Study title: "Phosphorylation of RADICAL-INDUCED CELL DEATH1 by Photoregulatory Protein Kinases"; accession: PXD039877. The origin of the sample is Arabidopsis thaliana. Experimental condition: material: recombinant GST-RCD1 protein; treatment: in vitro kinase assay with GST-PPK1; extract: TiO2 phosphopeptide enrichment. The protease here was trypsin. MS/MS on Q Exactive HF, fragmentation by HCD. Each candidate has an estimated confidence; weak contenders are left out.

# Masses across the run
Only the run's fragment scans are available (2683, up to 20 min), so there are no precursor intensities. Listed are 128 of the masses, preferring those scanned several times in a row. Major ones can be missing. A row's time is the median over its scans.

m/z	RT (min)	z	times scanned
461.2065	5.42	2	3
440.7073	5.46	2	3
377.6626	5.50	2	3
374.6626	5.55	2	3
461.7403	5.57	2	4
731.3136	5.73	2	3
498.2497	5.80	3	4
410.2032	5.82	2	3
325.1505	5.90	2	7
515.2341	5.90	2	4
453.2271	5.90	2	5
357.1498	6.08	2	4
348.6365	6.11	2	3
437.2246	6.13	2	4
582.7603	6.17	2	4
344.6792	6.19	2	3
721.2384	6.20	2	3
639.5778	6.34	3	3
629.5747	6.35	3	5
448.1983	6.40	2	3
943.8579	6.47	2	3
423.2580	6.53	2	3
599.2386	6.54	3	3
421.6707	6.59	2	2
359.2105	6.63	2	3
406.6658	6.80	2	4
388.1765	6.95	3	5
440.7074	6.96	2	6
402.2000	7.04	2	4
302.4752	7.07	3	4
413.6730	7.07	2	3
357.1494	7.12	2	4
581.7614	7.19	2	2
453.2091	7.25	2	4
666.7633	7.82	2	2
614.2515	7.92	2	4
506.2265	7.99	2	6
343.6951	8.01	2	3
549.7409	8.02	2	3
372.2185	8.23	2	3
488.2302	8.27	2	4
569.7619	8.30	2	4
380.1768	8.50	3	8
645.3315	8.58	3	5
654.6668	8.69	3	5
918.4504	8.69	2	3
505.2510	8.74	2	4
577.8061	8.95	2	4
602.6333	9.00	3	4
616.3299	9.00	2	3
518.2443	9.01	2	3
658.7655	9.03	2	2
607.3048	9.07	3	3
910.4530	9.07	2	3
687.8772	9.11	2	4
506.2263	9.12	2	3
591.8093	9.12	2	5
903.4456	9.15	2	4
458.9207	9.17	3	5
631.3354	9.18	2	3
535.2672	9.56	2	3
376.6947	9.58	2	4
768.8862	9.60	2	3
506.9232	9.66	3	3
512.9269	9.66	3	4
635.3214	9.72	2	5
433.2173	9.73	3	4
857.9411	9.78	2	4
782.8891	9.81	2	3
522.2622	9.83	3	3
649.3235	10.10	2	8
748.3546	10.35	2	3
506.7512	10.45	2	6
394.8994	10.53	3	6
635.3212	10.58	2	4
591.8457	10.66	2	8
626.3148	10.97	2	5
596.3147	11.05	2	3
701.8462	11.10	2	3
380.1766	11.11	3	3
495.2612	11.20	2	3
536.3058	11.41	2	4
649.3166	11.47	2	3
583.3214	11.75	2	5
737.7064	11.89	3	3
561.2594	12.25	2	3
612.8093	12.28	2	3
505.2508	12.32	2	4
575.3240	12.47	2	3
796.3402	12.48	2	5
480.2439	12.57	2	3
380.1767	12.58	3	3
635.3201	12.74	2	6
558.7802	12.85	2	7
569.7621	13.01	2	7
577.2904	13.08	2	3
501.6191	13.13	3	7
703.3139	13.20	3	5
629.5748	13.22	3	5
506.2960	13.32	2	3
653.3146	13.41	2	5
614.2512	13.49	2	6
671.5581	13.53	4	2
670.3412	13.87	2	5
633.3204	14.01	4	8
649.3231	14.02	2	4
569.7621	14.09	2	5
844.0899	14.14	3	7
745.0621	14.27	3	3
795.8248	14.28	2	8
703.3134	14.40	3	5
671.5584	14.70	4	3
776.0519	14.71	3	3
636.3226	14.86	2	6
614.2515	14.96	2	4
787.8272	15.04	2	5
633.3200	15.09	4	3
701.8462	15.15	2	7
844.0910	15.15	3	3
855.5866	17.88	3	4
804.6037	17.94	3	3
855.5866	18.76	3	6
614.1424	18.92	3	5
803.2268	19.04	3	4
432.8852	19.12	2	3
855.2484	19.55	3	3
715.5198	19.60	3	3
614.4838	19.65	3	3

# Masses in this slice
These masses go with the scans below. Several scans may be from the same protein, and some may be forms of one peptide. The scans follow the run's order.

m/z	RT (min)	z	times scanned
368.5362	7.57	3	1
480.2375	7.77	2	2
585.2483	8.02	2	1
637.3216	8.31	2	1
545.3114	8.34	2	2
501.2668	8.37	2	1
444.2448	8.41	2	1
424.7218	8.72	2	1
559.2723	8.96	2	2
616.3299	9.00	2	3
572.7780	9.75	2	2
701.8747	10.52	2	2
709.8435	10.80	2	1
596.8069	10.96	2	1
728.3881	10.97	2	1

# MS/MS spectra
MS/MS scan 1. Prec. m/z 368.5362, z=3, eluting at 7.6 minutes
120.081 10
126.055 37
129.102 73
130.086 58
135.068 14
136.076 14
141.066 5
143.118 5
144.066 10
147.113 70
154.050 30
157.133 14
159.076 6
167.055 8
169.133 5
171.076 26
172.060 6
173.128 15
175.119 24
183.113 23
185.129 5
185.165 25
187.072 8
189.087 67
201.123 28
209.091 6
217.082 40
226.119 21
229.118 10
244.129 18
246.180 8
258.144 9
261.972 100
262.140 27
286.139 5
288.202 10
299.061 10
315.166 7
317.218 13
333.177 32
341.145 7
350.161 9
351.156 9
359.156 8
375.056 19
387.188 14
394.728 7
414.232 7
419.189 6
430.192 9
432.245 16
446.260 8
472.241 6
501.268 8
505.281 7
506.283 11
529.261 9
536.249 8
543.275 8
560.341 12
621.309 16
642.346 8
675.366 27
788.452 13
Peptide matches:
#1 SEVLDKDAVK (99%)
Assigned peaks: 129.102 y1-H2O | 130.086 y1-NH3 | 147.113 y1 | 189.087 a2 | 217.082 b2 | 246.180 y2 | 286.139 int. DAV | 315.166 int. KDA | 317.218 y3 | 359.156 int. DKD | 394.728 y7²⁺ | 414.232 y4-H2O | 430.192 int. DKDA | 432.245 y4 | 472.241 int. LDKD | 560.341 y5 | 675.366 y6 | 788.452 y7

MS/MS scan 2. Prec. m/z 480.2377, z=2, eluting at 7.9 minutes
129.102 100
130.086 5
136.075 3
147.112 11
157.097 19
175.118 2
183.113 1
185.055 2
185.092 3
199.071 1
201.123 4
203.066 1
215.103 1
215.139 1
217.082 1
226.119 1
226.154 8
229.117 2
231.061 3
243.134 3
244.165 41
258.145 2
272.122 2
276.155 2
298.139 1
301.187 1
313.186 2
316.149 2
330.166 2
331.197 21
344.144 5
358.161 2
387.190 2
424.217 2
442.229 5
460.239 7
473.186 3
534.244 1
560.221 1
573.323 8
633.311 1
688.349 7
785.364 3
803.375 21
Peptide matches:
#1 GVDDIESPK (99%)
Assigned peaks: 129.102 a2 | 130.086 y1-NH3 | 147.112 y1 | 157.097 b2 | 185.092 int. SP | 199.071 int. ES-H2O | 201.123 int. DI-CO | 203.066 int. DD-CO | 215.103 int. VD | 215.139 int. IE-CO | 217.082 int. ES | 226.154 y2-H2O | 229.117 int. DI | 231.061 int. DD | 243.134 int. IE | 244.165 y2 | 272.122 b3 | 313.186 y3-H2O | 330.166 int. IES | 331.197 y3 | 344.144 int. DDI | 358.161 int. DIE | 442.229 y4-H2O | 460.239 y4 | 473.186 int. DDIE | 573.323 y5 | 688.349 y6 | 785.364 y7-H2O | 803.375 y7

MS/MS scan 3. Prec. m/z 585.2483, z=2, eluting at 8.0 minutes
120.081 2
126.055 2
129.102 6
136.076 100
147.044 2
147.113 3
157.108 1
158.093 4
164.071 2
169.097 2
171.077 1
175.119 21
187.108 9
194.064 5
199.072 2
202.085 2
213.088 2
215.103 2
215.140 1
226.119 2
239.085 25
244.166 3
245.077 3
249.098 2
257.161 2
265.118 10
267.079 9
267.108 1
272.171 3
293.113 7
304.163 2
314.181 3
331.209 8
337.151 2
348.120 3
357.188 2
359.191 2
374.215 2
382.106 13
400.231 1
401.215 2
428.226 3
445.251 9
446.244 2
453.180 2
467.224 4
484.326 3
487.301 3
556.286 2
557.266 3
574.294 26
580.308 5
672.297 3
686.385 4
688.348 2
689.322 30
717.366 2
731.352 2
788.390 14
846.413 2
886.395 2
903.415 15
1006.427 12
Peptide matches:
#1 YCDVDENGVR (99%)
Assigned peaks: 136.076 Y immonium | 157.108 y1-H2O | 158.093 y1-NH3 | 175.119 y1 | 187.108 int. DV-CO | 215.103 int. DV | 239.085 a2 | 245.077 int. DE | 257.161 y2-NH3 | 267.079 b2 | 314.181 y3-NH3 | 331.209 y3 | 382.106 b3 | 428.226 y4-NH3 | 445.251 y4 | 556.286 y5-H2O | 557.266 y5-NH3 | 574.294 y5 | 672.297 y6-NH3 | 689.322 y6 | 788.390 y7 | 886.395 y8-NH3 | 903.415 y8 | 1006.427 y9

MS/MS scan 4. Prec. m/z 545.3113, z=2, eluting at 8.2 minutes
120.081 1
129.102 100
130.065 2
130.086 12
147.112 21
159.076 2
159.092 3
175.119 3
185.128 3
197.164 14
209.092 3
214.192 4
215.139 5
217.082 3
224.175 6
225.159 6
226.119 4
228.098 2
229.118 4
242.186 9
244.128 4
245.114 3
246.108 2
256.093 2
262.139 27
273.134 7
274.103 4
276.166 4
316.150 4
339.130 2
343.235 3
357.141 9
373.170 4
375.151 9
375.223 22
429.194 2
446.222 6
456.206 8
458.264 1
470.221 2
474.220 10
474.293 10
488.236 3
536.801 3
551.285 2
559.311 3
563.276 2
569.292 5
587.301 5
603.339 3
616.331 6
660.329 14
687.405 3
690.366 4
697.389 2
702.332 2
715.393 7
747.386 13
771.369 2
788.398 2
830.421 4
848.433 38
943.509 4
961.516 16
Peptide matches:
#1 KLTGSEVLDK (99%)
Assigned peaks: 129.102 y1-H2O | 130.086 y1-NH3 | 147.112 y1 | 159.076 int. TG | 214.192 a2 | 215.139 int. LT | 217.082 int. SE | 224.175 b2-H2O | 225.159 b2-NH3 | 228.098 int. TGS-H2O | 229.118 int. EV | 242.186 b2 | 244.128 y2-H2O | 245.114 y2-NH3 | 246.108 int. TGS | 256.093 int. GSE-H2O | 262.139 y2 | 274.103 int. GSE | 316.150 int. SEV | 343.235 b3 | 373.170 int. GSEV | 375.151 int. TGSE | 375.223 y3 | 474.293 y4 | 536.801 prec-NH3²⁺ | 603.339 y5 | 616.331 b6 | 687.405 a7 | 690.366 y6 | 697.389 b7-H2O | 715.393 b7 | 747.386 y7 | 830.421 y8-H2O | 848.433 y8 | 943.509 b9 | 961.516 y9

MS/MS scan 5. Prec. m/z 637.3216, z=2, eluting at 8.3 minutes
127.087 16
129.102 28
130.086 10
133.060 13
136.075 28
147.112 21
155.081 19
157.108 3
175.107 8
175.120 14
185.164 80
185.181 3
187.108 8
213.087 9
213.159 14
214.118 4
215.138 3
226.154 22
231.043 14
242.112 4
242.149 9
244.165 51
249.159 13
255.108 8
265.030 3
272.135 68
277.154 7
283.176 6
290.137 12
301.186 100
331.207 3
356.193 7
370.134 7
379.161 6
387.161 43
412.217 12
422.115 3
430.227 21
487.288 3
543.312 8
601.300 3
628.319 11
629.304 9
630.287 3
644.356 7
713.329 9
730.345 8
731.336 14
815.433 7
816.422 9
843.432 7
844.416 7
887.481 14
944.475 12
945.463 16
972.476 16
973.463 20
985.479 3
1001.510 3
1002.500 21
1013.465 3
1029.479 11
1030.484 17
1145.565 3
Peptide matches:
#1 RDN[+0.9840]SGVTLEGPK (99%)
Assigned peaks: 127.087 int. GP-CO | 129.102 y1-H2O | 130.086 y1-NH3 | 147.112 y1 | 155.081 int. GP | 215.138 int. TL | 226.154 y2-H2O | 244.165 y2 | 255.108 b2-NH3 | 272.135 b2 | 283.176 y3-H2O | 301.186 y3 | 370.134 b3-NH3 | 387.161 b3 | 412.217 y4-H2O | 430.227 y4 | 543.312 y5 | 628.319 prec-H2O²⁺ | 630.287 b6 | 644.356 y6 | 713.329 b7-H2O | 731.336 b7 | 816.422 a8 | 844.416 b8 | 887.481 y9 | 945.463 a9 | 973.463 b9 | 985.479 y10-NH3 | 1002.500 y10 | 1013.465 b10-NH3 | 1030.484 b10

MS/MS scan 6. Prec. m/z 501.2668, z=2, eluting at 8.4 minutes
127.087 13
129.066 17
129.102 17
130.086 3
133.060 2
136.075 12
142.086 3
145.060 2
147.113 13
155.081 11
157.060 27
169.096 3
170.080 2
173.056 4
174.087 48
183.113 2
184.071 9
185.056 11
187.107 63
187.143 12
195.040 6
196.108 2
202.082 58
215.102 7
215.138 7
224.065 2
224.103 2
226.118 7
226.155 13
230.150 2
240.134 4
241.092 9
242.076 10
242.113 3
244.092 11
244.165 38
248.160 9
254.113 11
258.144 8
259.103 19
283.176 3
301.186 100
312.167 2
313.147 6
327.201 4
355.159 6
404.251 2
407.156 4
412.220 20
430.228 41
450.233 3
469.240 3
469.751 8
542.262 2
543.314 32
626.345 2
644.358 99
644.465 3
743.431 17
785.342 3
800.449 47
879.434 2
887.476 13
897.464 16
Against scan 5, the neutral mass is about 272.11 Da lighter. The peaks in common include scan 5's y1, y2, y3, y4, y5, y6 and y9.
Peptide matches:
#1 NSGVTLEGPK (99%)
Assigned peaks: 127.087 int. GP-CO | 129.102 y1-H2O | 130.086 y1-NH3 | 145.060 int. SG | 147.113 y1 | 155.081 int. GP | 174.087 a2 | 184.071 b2-H2O | 185.056 b2-NH3 | 187.143 int. TL-CO | 202.082 b2 | 215.138 int. TL | 226.155 y2-H2O | 240.134 int. GVT-H2O | 241.092 b3-H2O | 242.076 b3-NH3 | 244.165 y2 | 258.144 int. GVT | 259.103 b3 | 283.176 y3-H2O | 301.186 y3 | 412.220 y4-H2O | 430.228 y4 | 543.314 y5 | 626.345 y6-H2O | 644.358 y6 | 743.431 y7 | 800.449 y8 | 887.476 y9

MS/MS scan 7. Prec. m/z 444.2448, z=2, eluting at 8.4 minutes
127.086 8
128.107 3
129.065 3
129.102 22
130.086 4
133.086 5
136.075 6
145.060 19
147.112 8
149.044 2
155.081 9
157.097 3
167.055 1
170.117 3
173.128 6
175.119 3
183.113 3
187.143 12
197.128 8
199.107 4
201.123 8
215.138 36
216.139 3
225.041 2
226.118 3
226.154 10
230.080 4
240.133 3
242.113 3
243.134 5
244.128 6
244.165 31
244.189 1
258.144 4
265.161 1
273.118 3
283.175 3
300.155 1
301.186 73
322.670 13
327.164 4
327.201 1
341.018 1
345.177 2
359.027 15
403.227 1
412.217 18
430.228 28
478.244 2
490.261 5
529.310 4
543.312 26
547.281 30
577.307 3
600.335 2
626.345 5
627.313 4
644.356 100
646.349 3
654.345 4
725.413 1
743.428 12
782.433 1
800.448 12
Relative to scan 6, the neutral mass is about 114.04 Da lighter. Recurring here: that scan's y1, y2, y3, y4, y5, y6, y7 and y8. Shifted by that mass: that scan's b3 to 145.060 (b2 here).
Peptide matches:
#1 SGVTLEGPK (99%)
Assigned peaks: 127.086 int. GP-CO | 129.102 y1-H2O | 130.086 y1-NH3 | 145.060 b2 | 147.112 y1 | 155.081 int. GP | 157.097 int. GV | 173.128 int. VT-CO | 183.113 int. VT-H2O | 187.143 int. TL-CO | 197.128 int. TL-H2O | 201.123 int. VT | 215.138 int. TL | 226.118 b3-H2O | 226.154 y2-H2O | 240.133 int. GVT-H2O | 243.134 int. LE | 244.128 b3 | 244.165 y2 | 258.144 int. GVT | 283.175 y3-H2O | 300.155 int. LEG | 301.186 y3 | 327.164 b4-H2O | 345.177 b4 | 412.217 y4-H2O | 430.228 y4 | 543.312 y5 | 626.345 y6-H2O | 644.356 y6 | 725.413 y7-H2O | 743.428 y7 | 782.433 y8-H2O | 800.448 y8

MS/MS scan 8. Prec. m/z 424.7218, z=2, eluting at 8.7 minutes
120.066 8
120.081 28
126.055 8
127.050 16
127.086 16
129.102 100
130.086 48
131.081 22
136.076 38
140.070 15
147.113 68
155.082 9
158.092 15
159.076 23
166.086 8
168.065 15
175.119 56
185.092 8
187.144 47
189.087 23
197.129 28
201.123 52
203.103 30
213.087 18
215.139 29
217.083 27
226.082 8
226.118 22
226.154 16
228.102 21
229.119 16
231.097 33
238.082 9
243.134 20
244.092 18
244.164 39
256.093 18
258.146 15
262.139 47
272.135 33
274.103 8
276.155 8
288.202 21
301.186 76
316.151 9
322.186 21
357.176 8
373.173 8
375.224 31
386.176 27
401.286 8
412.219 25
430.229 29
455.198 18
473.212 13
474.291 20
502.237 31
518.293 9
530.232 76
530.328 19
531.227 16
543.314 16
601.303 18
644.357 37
Against scan 4, the neutral mass is about 241.18 Da lighter. Recurring here: that scan's y1, y2, y3 and y4.
Peptide matches:
#1 TGSEVLDK (98%)
Assigned peaks: 129.102 y1-H2O | 130.086 y1-NH3 | 131.081 a2 | 147.113 y1 | 159.076 b2 | 262.139 y2 | 375.224 y3 | 474.291 y4

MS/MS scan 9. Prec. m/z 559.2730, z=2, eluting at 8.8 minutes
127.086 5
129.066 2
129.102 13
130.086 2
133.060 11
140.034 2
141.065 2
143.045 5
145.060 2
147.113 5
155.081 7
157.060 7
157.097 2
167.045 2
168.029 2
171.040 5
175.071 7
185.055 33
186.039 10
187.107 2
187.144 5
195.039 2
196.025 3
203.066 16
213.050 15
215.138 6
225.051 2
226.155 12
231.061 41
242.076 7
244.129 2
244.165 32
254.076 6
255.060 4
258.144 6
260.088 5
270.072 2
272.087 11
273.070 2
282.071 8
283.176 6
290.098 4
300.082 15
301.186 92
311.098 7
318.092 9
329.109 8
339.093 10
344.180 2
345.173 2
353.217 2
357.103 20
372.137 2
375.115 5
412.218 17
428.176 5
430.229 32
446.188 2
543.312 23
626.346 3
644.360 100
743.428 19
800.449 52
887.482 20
Relative to scan 5, this peptide measures about 156.10 Da lighter. Shared peaks include that scan's y1, y2, y3, y4, y5, y6 and y9. Moved by the same mass: scan 5's b3 to 231.061 (b2 here).
Peptide matches:
#1 DN[+0.9840]SGVTLEGPK (98%)
Assigned peaks: 127.086 int. GP-CO | 129.102 y1-H2O | 130.086 y1-NH3 | 145.060 int. SG | 147.113 y1 | 155.081 int. GP | 157.097 int. GV | 187.144 int. TL-CO | 203.066 a2 | 213.050 b2-H2O | 215.138 int. TL | 226.155 y2-H2O | 231.061 b2 | 242.076 int. N[+0.9840]SG-H2O | 244.129 int. SGV | 244.165 y2 | 258.144 int. GVT | 260.088 int. N[+0.9840]SG | 283.176 y3-H2O | 290.098 a3 | 300.082 b3-H2O | 301.186 y3 | 318.092 b3 | 344.180 int. TLE | 345.173 int. SGVT | 357.103 b4-H2O | 375.115 b4 | 412.218 y4-H2O | 430.229 y4 | 543.312 y5 | 626.346 y6-H2O | 644.360 y6 | 743.428 y7 | 800.449 y8 | 887.482 y9

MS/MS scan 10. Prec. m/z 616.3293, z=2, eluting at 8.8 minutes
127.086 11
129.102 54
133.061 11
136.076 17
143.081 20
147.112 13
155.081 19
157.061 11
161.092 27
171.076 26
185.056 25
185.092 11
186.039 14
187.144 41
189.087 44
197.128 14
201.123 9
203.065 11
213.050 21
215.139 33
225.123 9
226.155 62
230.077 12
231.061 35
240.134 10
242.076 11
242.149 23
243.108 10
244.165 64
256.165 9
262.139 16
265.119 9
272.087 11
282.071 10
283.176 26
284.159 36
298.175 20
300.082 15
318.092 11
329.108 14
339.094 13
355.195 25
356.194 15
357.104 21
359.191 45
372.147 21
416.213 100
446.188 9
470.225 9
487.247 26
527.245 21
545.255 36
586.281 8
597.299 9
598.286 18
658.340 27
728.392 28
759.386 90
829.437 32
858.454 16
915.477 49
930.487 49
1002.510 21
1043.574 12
Peptide matches:
#1 STITTLQN[+0.9840]QPK (55%)
#2 STITTLQNQ[+0.9840]PK (45%)
The fragments leave the site open.
Assigned peaks (first sequence): 129.102 y1-H2O | 147.112 y1 | 161.092 a2 | 171.076 b2-H2O | 189.087 b2 | 226.155 y2-H2O | 244.165 y2 | 284.159 b3-H2O | 355.195 y3-NH3 | 470.225 y4-NH3 | 487.247 y4 | 598.286 y5-NH3 | 728.392 y6 | 829.437 y7 | 930.487 y8 | 1043.574 y9

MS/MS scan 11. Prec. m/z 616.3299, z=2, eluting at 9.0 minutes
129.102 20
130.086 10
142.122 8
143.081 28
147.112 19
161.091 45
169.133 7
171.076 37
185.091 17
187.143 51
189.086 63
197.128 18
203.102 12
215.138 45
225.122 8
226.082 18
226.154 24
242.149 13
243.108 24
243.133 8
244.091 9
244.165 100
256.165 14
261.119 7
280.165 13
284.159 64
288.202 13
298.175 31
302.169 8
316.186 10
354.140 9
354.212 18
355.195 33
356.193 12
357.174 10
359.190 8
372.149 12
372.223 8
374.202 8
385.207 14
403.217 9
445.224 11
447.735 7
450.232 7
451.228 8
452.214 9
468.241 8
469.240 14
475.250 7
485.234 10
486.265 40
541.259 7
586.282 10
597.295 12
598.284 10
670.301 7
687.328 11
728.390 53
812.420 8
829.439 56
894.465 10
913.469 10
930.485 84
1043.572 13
Peptide matches:
#1 STITTLQ[+0.9840]NQPK (95%)
Assigned peaks: 129.102 y1-H2O | 130.086 y1-NH3 | 147.112 y1 | 161.091 a2 | 171.076 b2-H2O | 185.091 int. TT-H2O | 187.143 int. TI-CO | 189.086 b2 | 197.128 int. TI-H2O | 203.102 int. TT | 215.138 int. TI | 226.154 y2-H2O | 243.108 int. NQ | 243.133 int. LQ[+0.9840] | 244.091 int. Q[+0.9840]N | 244.165 y2 | 284.159 b3-H2O | 298.175 int. TIT-H2O | 302.169 b3 | 316.186 int. TIT | 354.212 y3-H2O | 355.195 y3-NH3 | 357.174 int. LQ[+0.9840]N | 372.149 int. Q[+0.9840]NQ | 372.223 y3 | 385.207 b4-H2O | 403.217 b4 | 445.224 int. TTLQ[+0.9840] | 469.240 y4-NH3 | 485.234 int. LQ[+0.9840]NQ | 486.265 y4 | 598.284 y5-NH3 | 728.390 y6 | 829.439 y7 | 930.485 y8 | 1043.572 y9

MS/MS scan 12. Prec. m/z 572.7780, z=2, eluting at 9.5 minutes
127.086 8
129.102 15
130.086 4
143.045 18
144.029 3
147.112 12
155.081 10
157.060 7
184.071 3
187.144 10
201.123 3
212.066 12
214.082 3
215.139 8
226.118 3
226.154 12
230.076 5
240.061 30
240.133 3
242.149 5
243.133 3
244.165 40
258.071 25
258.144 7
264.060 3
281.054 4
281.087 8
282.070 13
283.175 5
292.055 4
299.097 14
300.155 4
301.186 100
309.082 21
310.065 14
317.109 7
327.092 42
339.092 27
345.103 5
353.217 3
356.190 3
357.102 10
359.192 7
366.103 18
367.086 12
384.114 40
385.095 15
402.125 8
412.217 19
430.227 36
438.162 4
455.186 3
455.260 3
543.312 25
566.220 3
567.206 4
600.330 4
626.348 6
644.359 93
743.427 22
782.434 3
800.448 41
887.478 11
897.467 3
Against scan 9, this peptide measures about 27.01 Da heavier. Shared peaks include scan 9's y2, y3, y4, y5, y6, y7, y8 and y9. Moved by the same mass: that scan's b2 to 258.071, b3 to 345.103, b4 to 402.125.
Peptide matches:
#1 [+27.9949]-DNSGVTLEGPK (90%)
Assigned peaks: 127.086 int. GP-CO | 129.102 y1-H2O | 130.086 y1-NH3 | 144.029 b1 | 147.112 y1 | 155.081 int. GP | 187.144 int. TL-CO | 201.123 int. VT | 215.139 int. TL | 226.154 y2-H2O | 230.076 a2 | 240.061 b2-H2O | 240.133 int. GVT-H2O | 243.133 int. LE | 244.165 y2 | 258.071 b2 | 258.144 int. GVT | 283.175 y3-H2O | 300.155 int. LEG | 301.186 y3 | 317.109 a3 | 327.092 b3-H2O | 345.103 b3 | 384.114 b4-H2O | 385.095 b4-NH3 | 402.125 b4 | 412.217 y4-H2O | 430.227 y4 | 543.312 y5 | 626.348 y6-H2O | 644.359 y6 | 743.427 y7 | 782.434 y8-H2O | 800.448 y8 | 887.478 y9

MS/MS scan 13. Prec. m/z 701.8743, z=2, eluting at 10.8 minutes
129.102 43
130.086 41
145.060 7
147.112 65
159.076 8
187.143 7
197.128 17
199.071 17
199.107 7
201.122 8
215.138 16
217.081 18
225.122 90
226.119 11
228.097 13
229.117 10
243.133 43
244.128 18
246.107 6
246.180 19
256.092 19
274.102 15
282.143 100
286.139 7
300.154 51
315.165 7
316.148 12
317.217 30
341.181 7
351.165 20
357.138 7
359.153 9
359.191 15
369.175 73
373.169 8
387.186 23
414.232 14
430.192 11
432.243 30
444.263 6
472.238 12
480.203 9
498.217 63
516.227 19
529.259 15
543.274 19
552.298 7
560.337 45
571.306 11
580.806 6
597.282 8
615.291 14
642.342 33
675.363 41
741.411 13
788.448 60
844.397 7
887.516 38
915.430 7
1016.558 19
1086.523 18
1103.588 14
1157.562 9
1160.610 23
Against scan 1, this peptide measures about 299.15 Da heavier. Shared peaks include scan 1's y1, y2, y3, y4, y5, y6 and y7. Moved by the same mass: scan 1's b2 to 516.227 (b5 here).
Peptide matches:
#1 [+27.9949]-LTGSEVLDKDAVK (90%)
Assigned peaks: 129.102 y1-H2O | 130.086 y1-NH3 | 145.060 int. GS | 147.112 y1 | 159.076 int. TG | 199.071 int. SE-H2O | 201.122 int. EV-CO | 215.138 a2 | 217.081 int. SE | 225.122 b2-H2O | 228.097 int. TGS-H2O | 229.117 int. EV | 243.133 b2 | 244.128 int. DK | 246.107 int. TGS | 246.180 y2 | 256.092 int. GSE-H2O | 274.102 int. GSE | 282.143 b3-H2O | 286.139 int. DAV | 300.154 b3 | 315.165 int. KDA | 316.148 int. SEV | 317.217 y3 | 359.153 int. DKD | 359.191 a4 | 369.175 b4-H2O | 373.169 int. GSEV | 387.186 b4 | 414.232 y4-H2O | 430.192 int. DKDA | 432.243 y4 | 444.263 y8²⁺ | 472.238 int. LDKD | 498.217 b5-H2O | 516.227 b5 | 552.298 y10²⁺ | 560.337 y5 | 580.806 y11²⁺ | 597.282 b6-H2O | 615.291 b6 | 675.363 y6 | 788.448 y7 | 887.516 y8 | 1016.558 y9 | 1086.523 b10 | 1103.588 y10 | 1157.562 b11 | 1160.610 y11

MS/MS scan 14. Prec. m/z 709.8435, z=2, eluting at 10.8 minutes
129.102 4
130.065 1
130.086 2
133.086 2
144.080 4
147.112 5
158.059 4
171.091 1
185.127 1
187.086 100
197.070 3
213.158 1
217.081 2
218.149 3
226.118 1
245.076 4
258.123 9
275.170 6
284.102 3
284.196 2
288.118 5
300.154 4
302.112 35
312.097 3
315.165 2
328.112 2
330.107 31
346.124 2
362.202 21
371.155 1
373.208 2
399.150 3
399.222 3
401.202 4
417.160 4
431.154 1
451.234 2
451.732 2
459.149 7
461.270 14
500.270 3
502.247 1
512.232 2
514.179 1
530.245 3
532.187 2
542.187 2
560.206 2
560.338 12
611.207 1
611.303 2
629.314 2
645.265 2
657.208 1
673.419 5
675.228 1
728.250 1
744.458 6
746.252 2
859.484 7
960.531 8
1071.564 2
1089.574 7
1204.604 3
Peptide matches:
#1 [+27.9949]-WDETDAIVVSGAK (90%)
Assigned peaks: 129.102 y1-H2O | 130.086 y1-NH3 | 147.112 y1 | 185.127 int. AI | 187.086 a1 | 213.158 int. IV | 217.081 int. TD | 218.149 y2 | 245.076 int. DE | 275.170 y3 | 284.196 int. AIV | 288.118 int. TDA | 300.154 int. DAI | 302.112 a2 | 312.097 b2-H2O | 315.165 int. VSGA | 328.112 int. DET-H2O | 330.107 b2 | 346.124 int. DET | 362.202 y4 | 399.222 int. DAIV | 401.202 int. TDAI | 417.160 int. ETDA | 431.154 a3 | 459.149 b3 | 461.270 y5 | 542.187 b4-H2O | 560.338 y6 | 657.208 b5-H2O | 673.419 y7 | 675.228 b5 | 728.250 b6-H2O | 744.458 y8 | 746.252 b6 | 859.484 y9 | 960.531 y10 | 1071.564 y11-H2O | 1089.574 y11 | 1204.604 y12

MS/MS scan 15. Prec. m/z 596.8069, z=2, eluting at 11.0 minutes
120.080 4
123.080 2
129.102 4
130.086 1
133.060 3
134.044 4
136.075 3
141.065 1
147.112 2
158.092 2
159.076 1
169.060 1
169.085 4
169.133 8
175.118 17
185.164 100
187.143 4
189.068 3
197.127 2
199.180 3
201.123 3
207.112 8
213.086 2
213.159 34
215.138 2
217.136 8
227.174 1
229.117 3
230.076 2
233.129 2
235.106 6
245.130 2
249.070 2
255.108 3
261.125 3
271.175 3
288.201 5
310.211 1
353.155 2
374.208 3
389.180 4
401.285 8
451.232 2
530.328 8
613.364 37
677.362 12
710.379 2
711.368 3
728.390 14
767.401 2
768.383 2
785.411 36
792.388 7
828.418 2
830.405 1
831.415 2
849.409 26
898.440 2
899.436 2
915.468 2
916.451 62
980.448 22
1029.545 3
Peptide matches:
#1 VIMGN[+0.9840]M[+15.9949]ELLR (99%)
Assigned peaks: 158.092 y1-NH3 | 175.118 y1 | 185.164 a2 | 189.068 int. MG | 199.180 int. LL-CO | 213.159 b2 | 217.136 int. IM-CO | 227.174 int. LL | 245.130 int. IM | 271.175 y2-NH3 | 288.201 y2 | 401.285 y3 | 530.328 y4 | 613.364 y5-CH4SO | 677.362 y5 | 728.390 y6-CH4SO | 785.411 y7-CH4SO | 792.388 y6 | 849.409 y7 | 916.451 y8-CH4SO | 980.448 y8

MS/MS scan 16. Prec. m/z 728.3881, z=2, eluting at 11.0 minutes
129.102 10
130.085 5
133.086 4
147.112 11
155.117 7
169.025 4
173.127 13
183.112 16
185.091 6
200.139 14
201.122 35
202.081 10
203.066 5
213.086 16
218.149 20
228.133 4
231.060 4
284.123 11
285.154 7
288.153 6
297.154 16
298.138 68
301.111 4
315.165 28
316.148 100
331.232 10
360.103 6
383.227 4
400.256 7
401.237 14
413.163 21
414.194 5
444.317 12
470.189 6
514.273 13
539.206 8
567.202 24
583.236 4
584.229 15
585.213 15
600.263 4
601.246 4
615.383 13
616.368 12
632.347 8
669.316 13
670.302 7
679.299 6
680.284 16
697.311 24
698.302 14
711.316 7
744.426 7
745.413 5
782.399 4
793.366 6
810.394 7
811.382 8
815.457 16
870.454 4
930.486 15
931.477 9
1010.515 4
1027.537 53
Peptide matches:
#1 LSN[+0.9840]LPN[+0.9840]AEGNLIAK (95%)
Assigned peaks: 129.102 y1-H2O | 130.085 y1-NH3 | 147.112 y1 | 173.127 a2 | 183.112 b2-H2O | 185.091 int. PN[+0.9840]-CO | 200.139 y2-H2O | 201.122 b2 | 203.066 int. SN[+0.9840] | 213.086 int. PN[+0.9840] | 218.149 y2 | 228.133 int. NL | 284.123 int. PN[+0.9840]A | 285.154 int. GNL | 288.153 a3 | 298.138 b3-H2O | 301.111 int. EGN | 316.148 b3 | 331.232 y3 | 413.163 int. PN[+0.9840]AE | 414.194 int. EGNL | 444.317 y4 | 470.189 int. PN[+0.9840]AEG | 514.273 y10²⁺ | 584.229 int. PN[+0.9840]AEGN | 615.383 y6 | 744.426 y7 | 815.457 y8 | 930.486 y9 | 1010.515 y10-NH3 | 1027.537 y10

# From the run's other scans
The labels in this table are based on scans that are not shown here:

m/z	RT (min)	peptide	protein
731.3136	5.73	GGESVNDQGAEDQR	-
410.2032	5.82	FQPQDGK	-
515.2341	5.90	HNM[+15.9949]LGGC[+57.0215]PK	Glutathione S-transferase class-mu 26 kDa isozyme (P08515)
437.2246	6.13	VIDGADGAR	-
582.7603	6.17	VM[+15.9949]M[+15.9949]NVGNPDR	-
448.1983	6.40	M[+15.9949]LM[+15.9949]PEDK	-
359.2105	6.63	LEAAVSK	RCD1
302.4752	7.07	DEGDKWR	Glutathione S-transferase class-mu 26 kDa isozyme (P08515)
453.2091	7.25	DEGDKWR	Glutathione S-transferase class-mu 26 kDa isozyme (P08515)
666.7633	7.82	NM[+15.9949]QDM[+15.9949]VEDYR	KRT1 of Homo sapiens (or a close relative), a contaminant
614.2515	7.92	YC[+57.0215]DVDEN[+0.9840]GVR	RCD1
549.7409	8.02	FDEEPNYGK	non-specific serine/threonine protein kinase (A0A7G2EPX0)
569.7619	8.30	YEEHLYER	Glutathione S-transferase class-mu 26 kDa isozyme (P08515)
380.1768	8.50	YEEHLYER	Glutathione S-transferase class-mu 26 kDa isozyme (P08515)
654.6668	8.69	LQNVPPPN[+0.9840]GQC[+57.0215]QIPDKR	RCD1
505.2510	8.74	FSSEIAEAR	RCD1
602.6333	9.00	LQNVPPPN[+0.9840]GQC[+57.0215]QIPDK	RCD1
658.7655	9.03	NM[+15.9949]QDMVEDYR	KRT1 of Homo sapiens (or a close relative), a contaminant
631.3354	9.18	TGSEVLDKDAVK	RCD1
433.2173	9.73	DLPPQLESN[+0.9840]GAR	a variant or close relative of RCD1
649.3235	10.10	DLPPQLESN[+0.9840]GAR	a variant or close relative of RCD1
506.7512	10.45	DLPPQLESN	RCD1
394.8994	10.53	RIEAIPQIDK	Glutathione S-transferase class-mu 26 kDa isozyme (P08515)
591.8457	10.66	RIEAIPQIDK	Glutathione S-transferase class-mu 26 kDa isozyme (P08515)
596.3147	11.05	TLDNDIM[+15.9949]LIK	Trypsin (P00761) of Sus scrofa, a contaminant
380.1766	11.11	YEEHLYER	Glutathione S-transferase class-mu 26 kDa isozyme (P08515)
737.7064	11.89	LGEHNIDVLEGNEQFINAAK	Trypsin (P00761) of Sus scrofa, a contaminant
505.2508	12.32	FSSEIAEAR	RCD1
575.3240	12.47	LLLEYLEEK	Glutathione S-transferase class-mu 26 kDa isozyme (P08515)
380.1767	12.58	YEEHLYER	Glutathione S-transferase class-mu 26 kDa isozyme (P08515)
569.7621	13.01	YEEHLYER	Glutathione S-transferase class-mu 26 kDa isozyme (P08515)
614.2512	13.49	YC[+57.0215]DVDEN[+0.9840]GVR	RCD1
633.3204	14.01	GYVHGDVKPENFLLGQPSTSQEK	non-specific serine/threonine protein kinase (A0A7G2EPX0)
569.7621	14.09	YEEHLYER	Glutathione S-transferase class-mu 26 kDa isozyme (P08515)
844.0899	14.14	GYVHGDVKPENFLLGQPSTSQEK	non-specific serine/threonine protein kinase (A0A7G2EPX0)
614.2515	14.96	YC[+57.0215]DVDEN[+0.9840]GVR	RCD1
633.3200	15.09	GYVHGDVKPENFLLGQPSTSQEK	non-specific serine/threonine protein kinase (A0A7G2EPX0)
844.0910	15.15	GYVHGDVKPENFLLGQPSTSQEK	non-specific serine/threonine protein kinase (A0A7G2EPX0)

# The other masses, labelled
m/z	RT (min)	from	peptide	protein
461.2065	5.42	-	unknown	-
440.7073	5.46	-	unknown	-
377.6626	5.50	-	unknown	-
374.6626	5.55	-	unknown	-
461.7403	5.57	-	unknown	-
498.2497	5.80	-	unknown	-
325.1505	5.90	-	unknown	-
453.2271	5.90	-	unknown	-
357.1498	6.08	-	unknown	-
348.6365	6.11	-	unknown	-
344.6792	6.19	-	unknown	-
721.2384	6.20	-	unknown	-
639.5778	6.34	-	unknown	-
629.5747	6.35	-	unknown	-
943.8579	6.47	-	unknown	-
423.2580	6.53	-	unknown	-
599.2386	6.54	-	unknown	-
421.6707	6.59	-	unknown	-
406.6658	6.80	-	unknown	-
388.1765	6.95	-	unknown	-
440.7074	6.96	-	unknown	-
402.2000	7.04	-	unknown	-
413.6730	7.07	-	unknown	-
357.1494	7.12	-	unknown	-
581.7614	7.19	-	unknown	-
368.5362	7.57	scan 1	SEVLDKDAVK	RCD1
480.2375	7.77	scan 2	GVDDIESPK	RCD1
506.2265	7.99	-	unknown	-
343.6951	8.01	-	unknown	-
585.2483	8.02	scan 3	YCDVDENGVR	RCD1
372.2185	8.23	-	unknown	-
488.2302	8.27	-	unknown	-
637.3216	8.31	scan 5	RDN[+0.9840]SGVTLEGPK	RCD1
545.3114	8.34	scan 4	KLTGSEVLDK	RCD1
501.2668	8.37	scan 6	NSGVTLEGPK	RCD1
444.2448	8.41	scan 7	SGVTLEGPK	RCD1
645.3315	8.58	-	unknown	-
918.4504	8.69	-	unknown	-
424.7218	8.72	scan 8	TGSEVLDK	RCD1
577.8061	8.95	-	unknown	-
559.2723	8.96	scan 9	DN[+0.9840]SGVTLEGPK	RCD1
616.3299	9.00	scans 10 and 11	STITTLQ[+0.9840]NQPK	RCD1
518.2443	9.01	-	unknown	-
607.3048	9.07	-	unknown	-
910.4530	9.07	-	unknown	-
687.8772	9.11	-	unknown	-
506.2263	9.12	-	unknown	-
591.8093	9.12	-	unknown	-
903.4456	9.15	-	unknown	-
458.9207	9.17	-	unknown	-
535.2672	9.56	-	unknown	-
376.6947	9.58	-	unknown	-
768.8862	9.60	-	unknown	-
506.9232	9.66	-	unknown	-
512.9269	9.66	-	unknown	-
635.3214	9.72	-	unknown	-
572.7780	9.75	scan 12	[+27.9949]-DNSGVTLEGPK	RCD1
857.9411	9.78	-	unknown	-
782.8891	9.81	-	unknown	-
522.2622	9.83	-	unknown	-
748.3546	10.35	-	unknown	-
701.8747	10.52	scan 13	[+27.9949]-LTGSEVLDKDAVK	RCD1
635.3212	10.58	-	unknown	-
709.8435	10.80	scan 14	[+27.9949]-WDETDAIVVSGAK	RCD1
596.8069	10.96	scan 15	VIMGN[+0.9840]M[+15.9949]ELLR	RCD1
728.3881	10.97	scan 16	LSN[+0.9840]LPN[+0.9840]AEGNLIAK	RCD1
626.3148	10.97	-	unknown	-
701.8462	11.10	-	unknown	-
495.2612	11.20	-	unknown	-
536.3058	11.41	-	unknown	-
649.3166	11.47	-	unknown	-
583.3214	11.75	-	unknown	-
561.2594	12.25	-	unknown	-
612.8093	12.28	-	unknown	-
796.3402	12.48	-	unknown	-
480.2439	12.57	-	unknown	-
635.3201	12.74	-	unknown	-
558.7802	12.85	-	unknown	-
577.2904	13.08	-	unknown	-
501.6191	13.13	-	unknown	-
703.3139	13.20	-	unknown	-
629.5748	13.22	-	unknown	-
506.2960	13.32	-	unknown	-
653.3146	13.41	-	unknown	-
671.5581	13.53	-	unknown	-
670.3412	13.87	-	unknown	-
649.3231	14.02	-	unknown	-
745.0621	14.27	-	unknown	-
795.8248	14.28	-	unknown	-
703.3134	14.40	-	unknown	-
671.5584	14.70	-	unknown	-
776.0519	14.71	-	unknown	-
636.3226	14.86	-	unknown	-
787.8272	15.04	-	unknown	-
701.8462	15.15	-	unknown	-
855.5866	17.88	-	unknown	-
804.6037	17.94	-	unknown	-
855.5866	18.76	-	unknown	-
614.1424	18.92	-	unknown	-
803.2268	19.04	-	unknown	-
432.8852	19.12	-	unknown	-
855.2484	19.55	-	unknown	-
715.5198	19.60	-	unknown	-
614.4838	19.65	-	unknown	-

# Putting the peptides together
- Scans 1, 2, 3, 4, 5, 6, 7, 8, 9, 10, 11, 12, 13, 14, 15 and 16: 14 peptides of Inactive poly [ADP-ribose] polymerase RCD1 (RCD1, Q8RY59). These scans cover residues 254-279, 378-387, 394-403, 419-427, 450-475 and 561-571 of its 589 residues.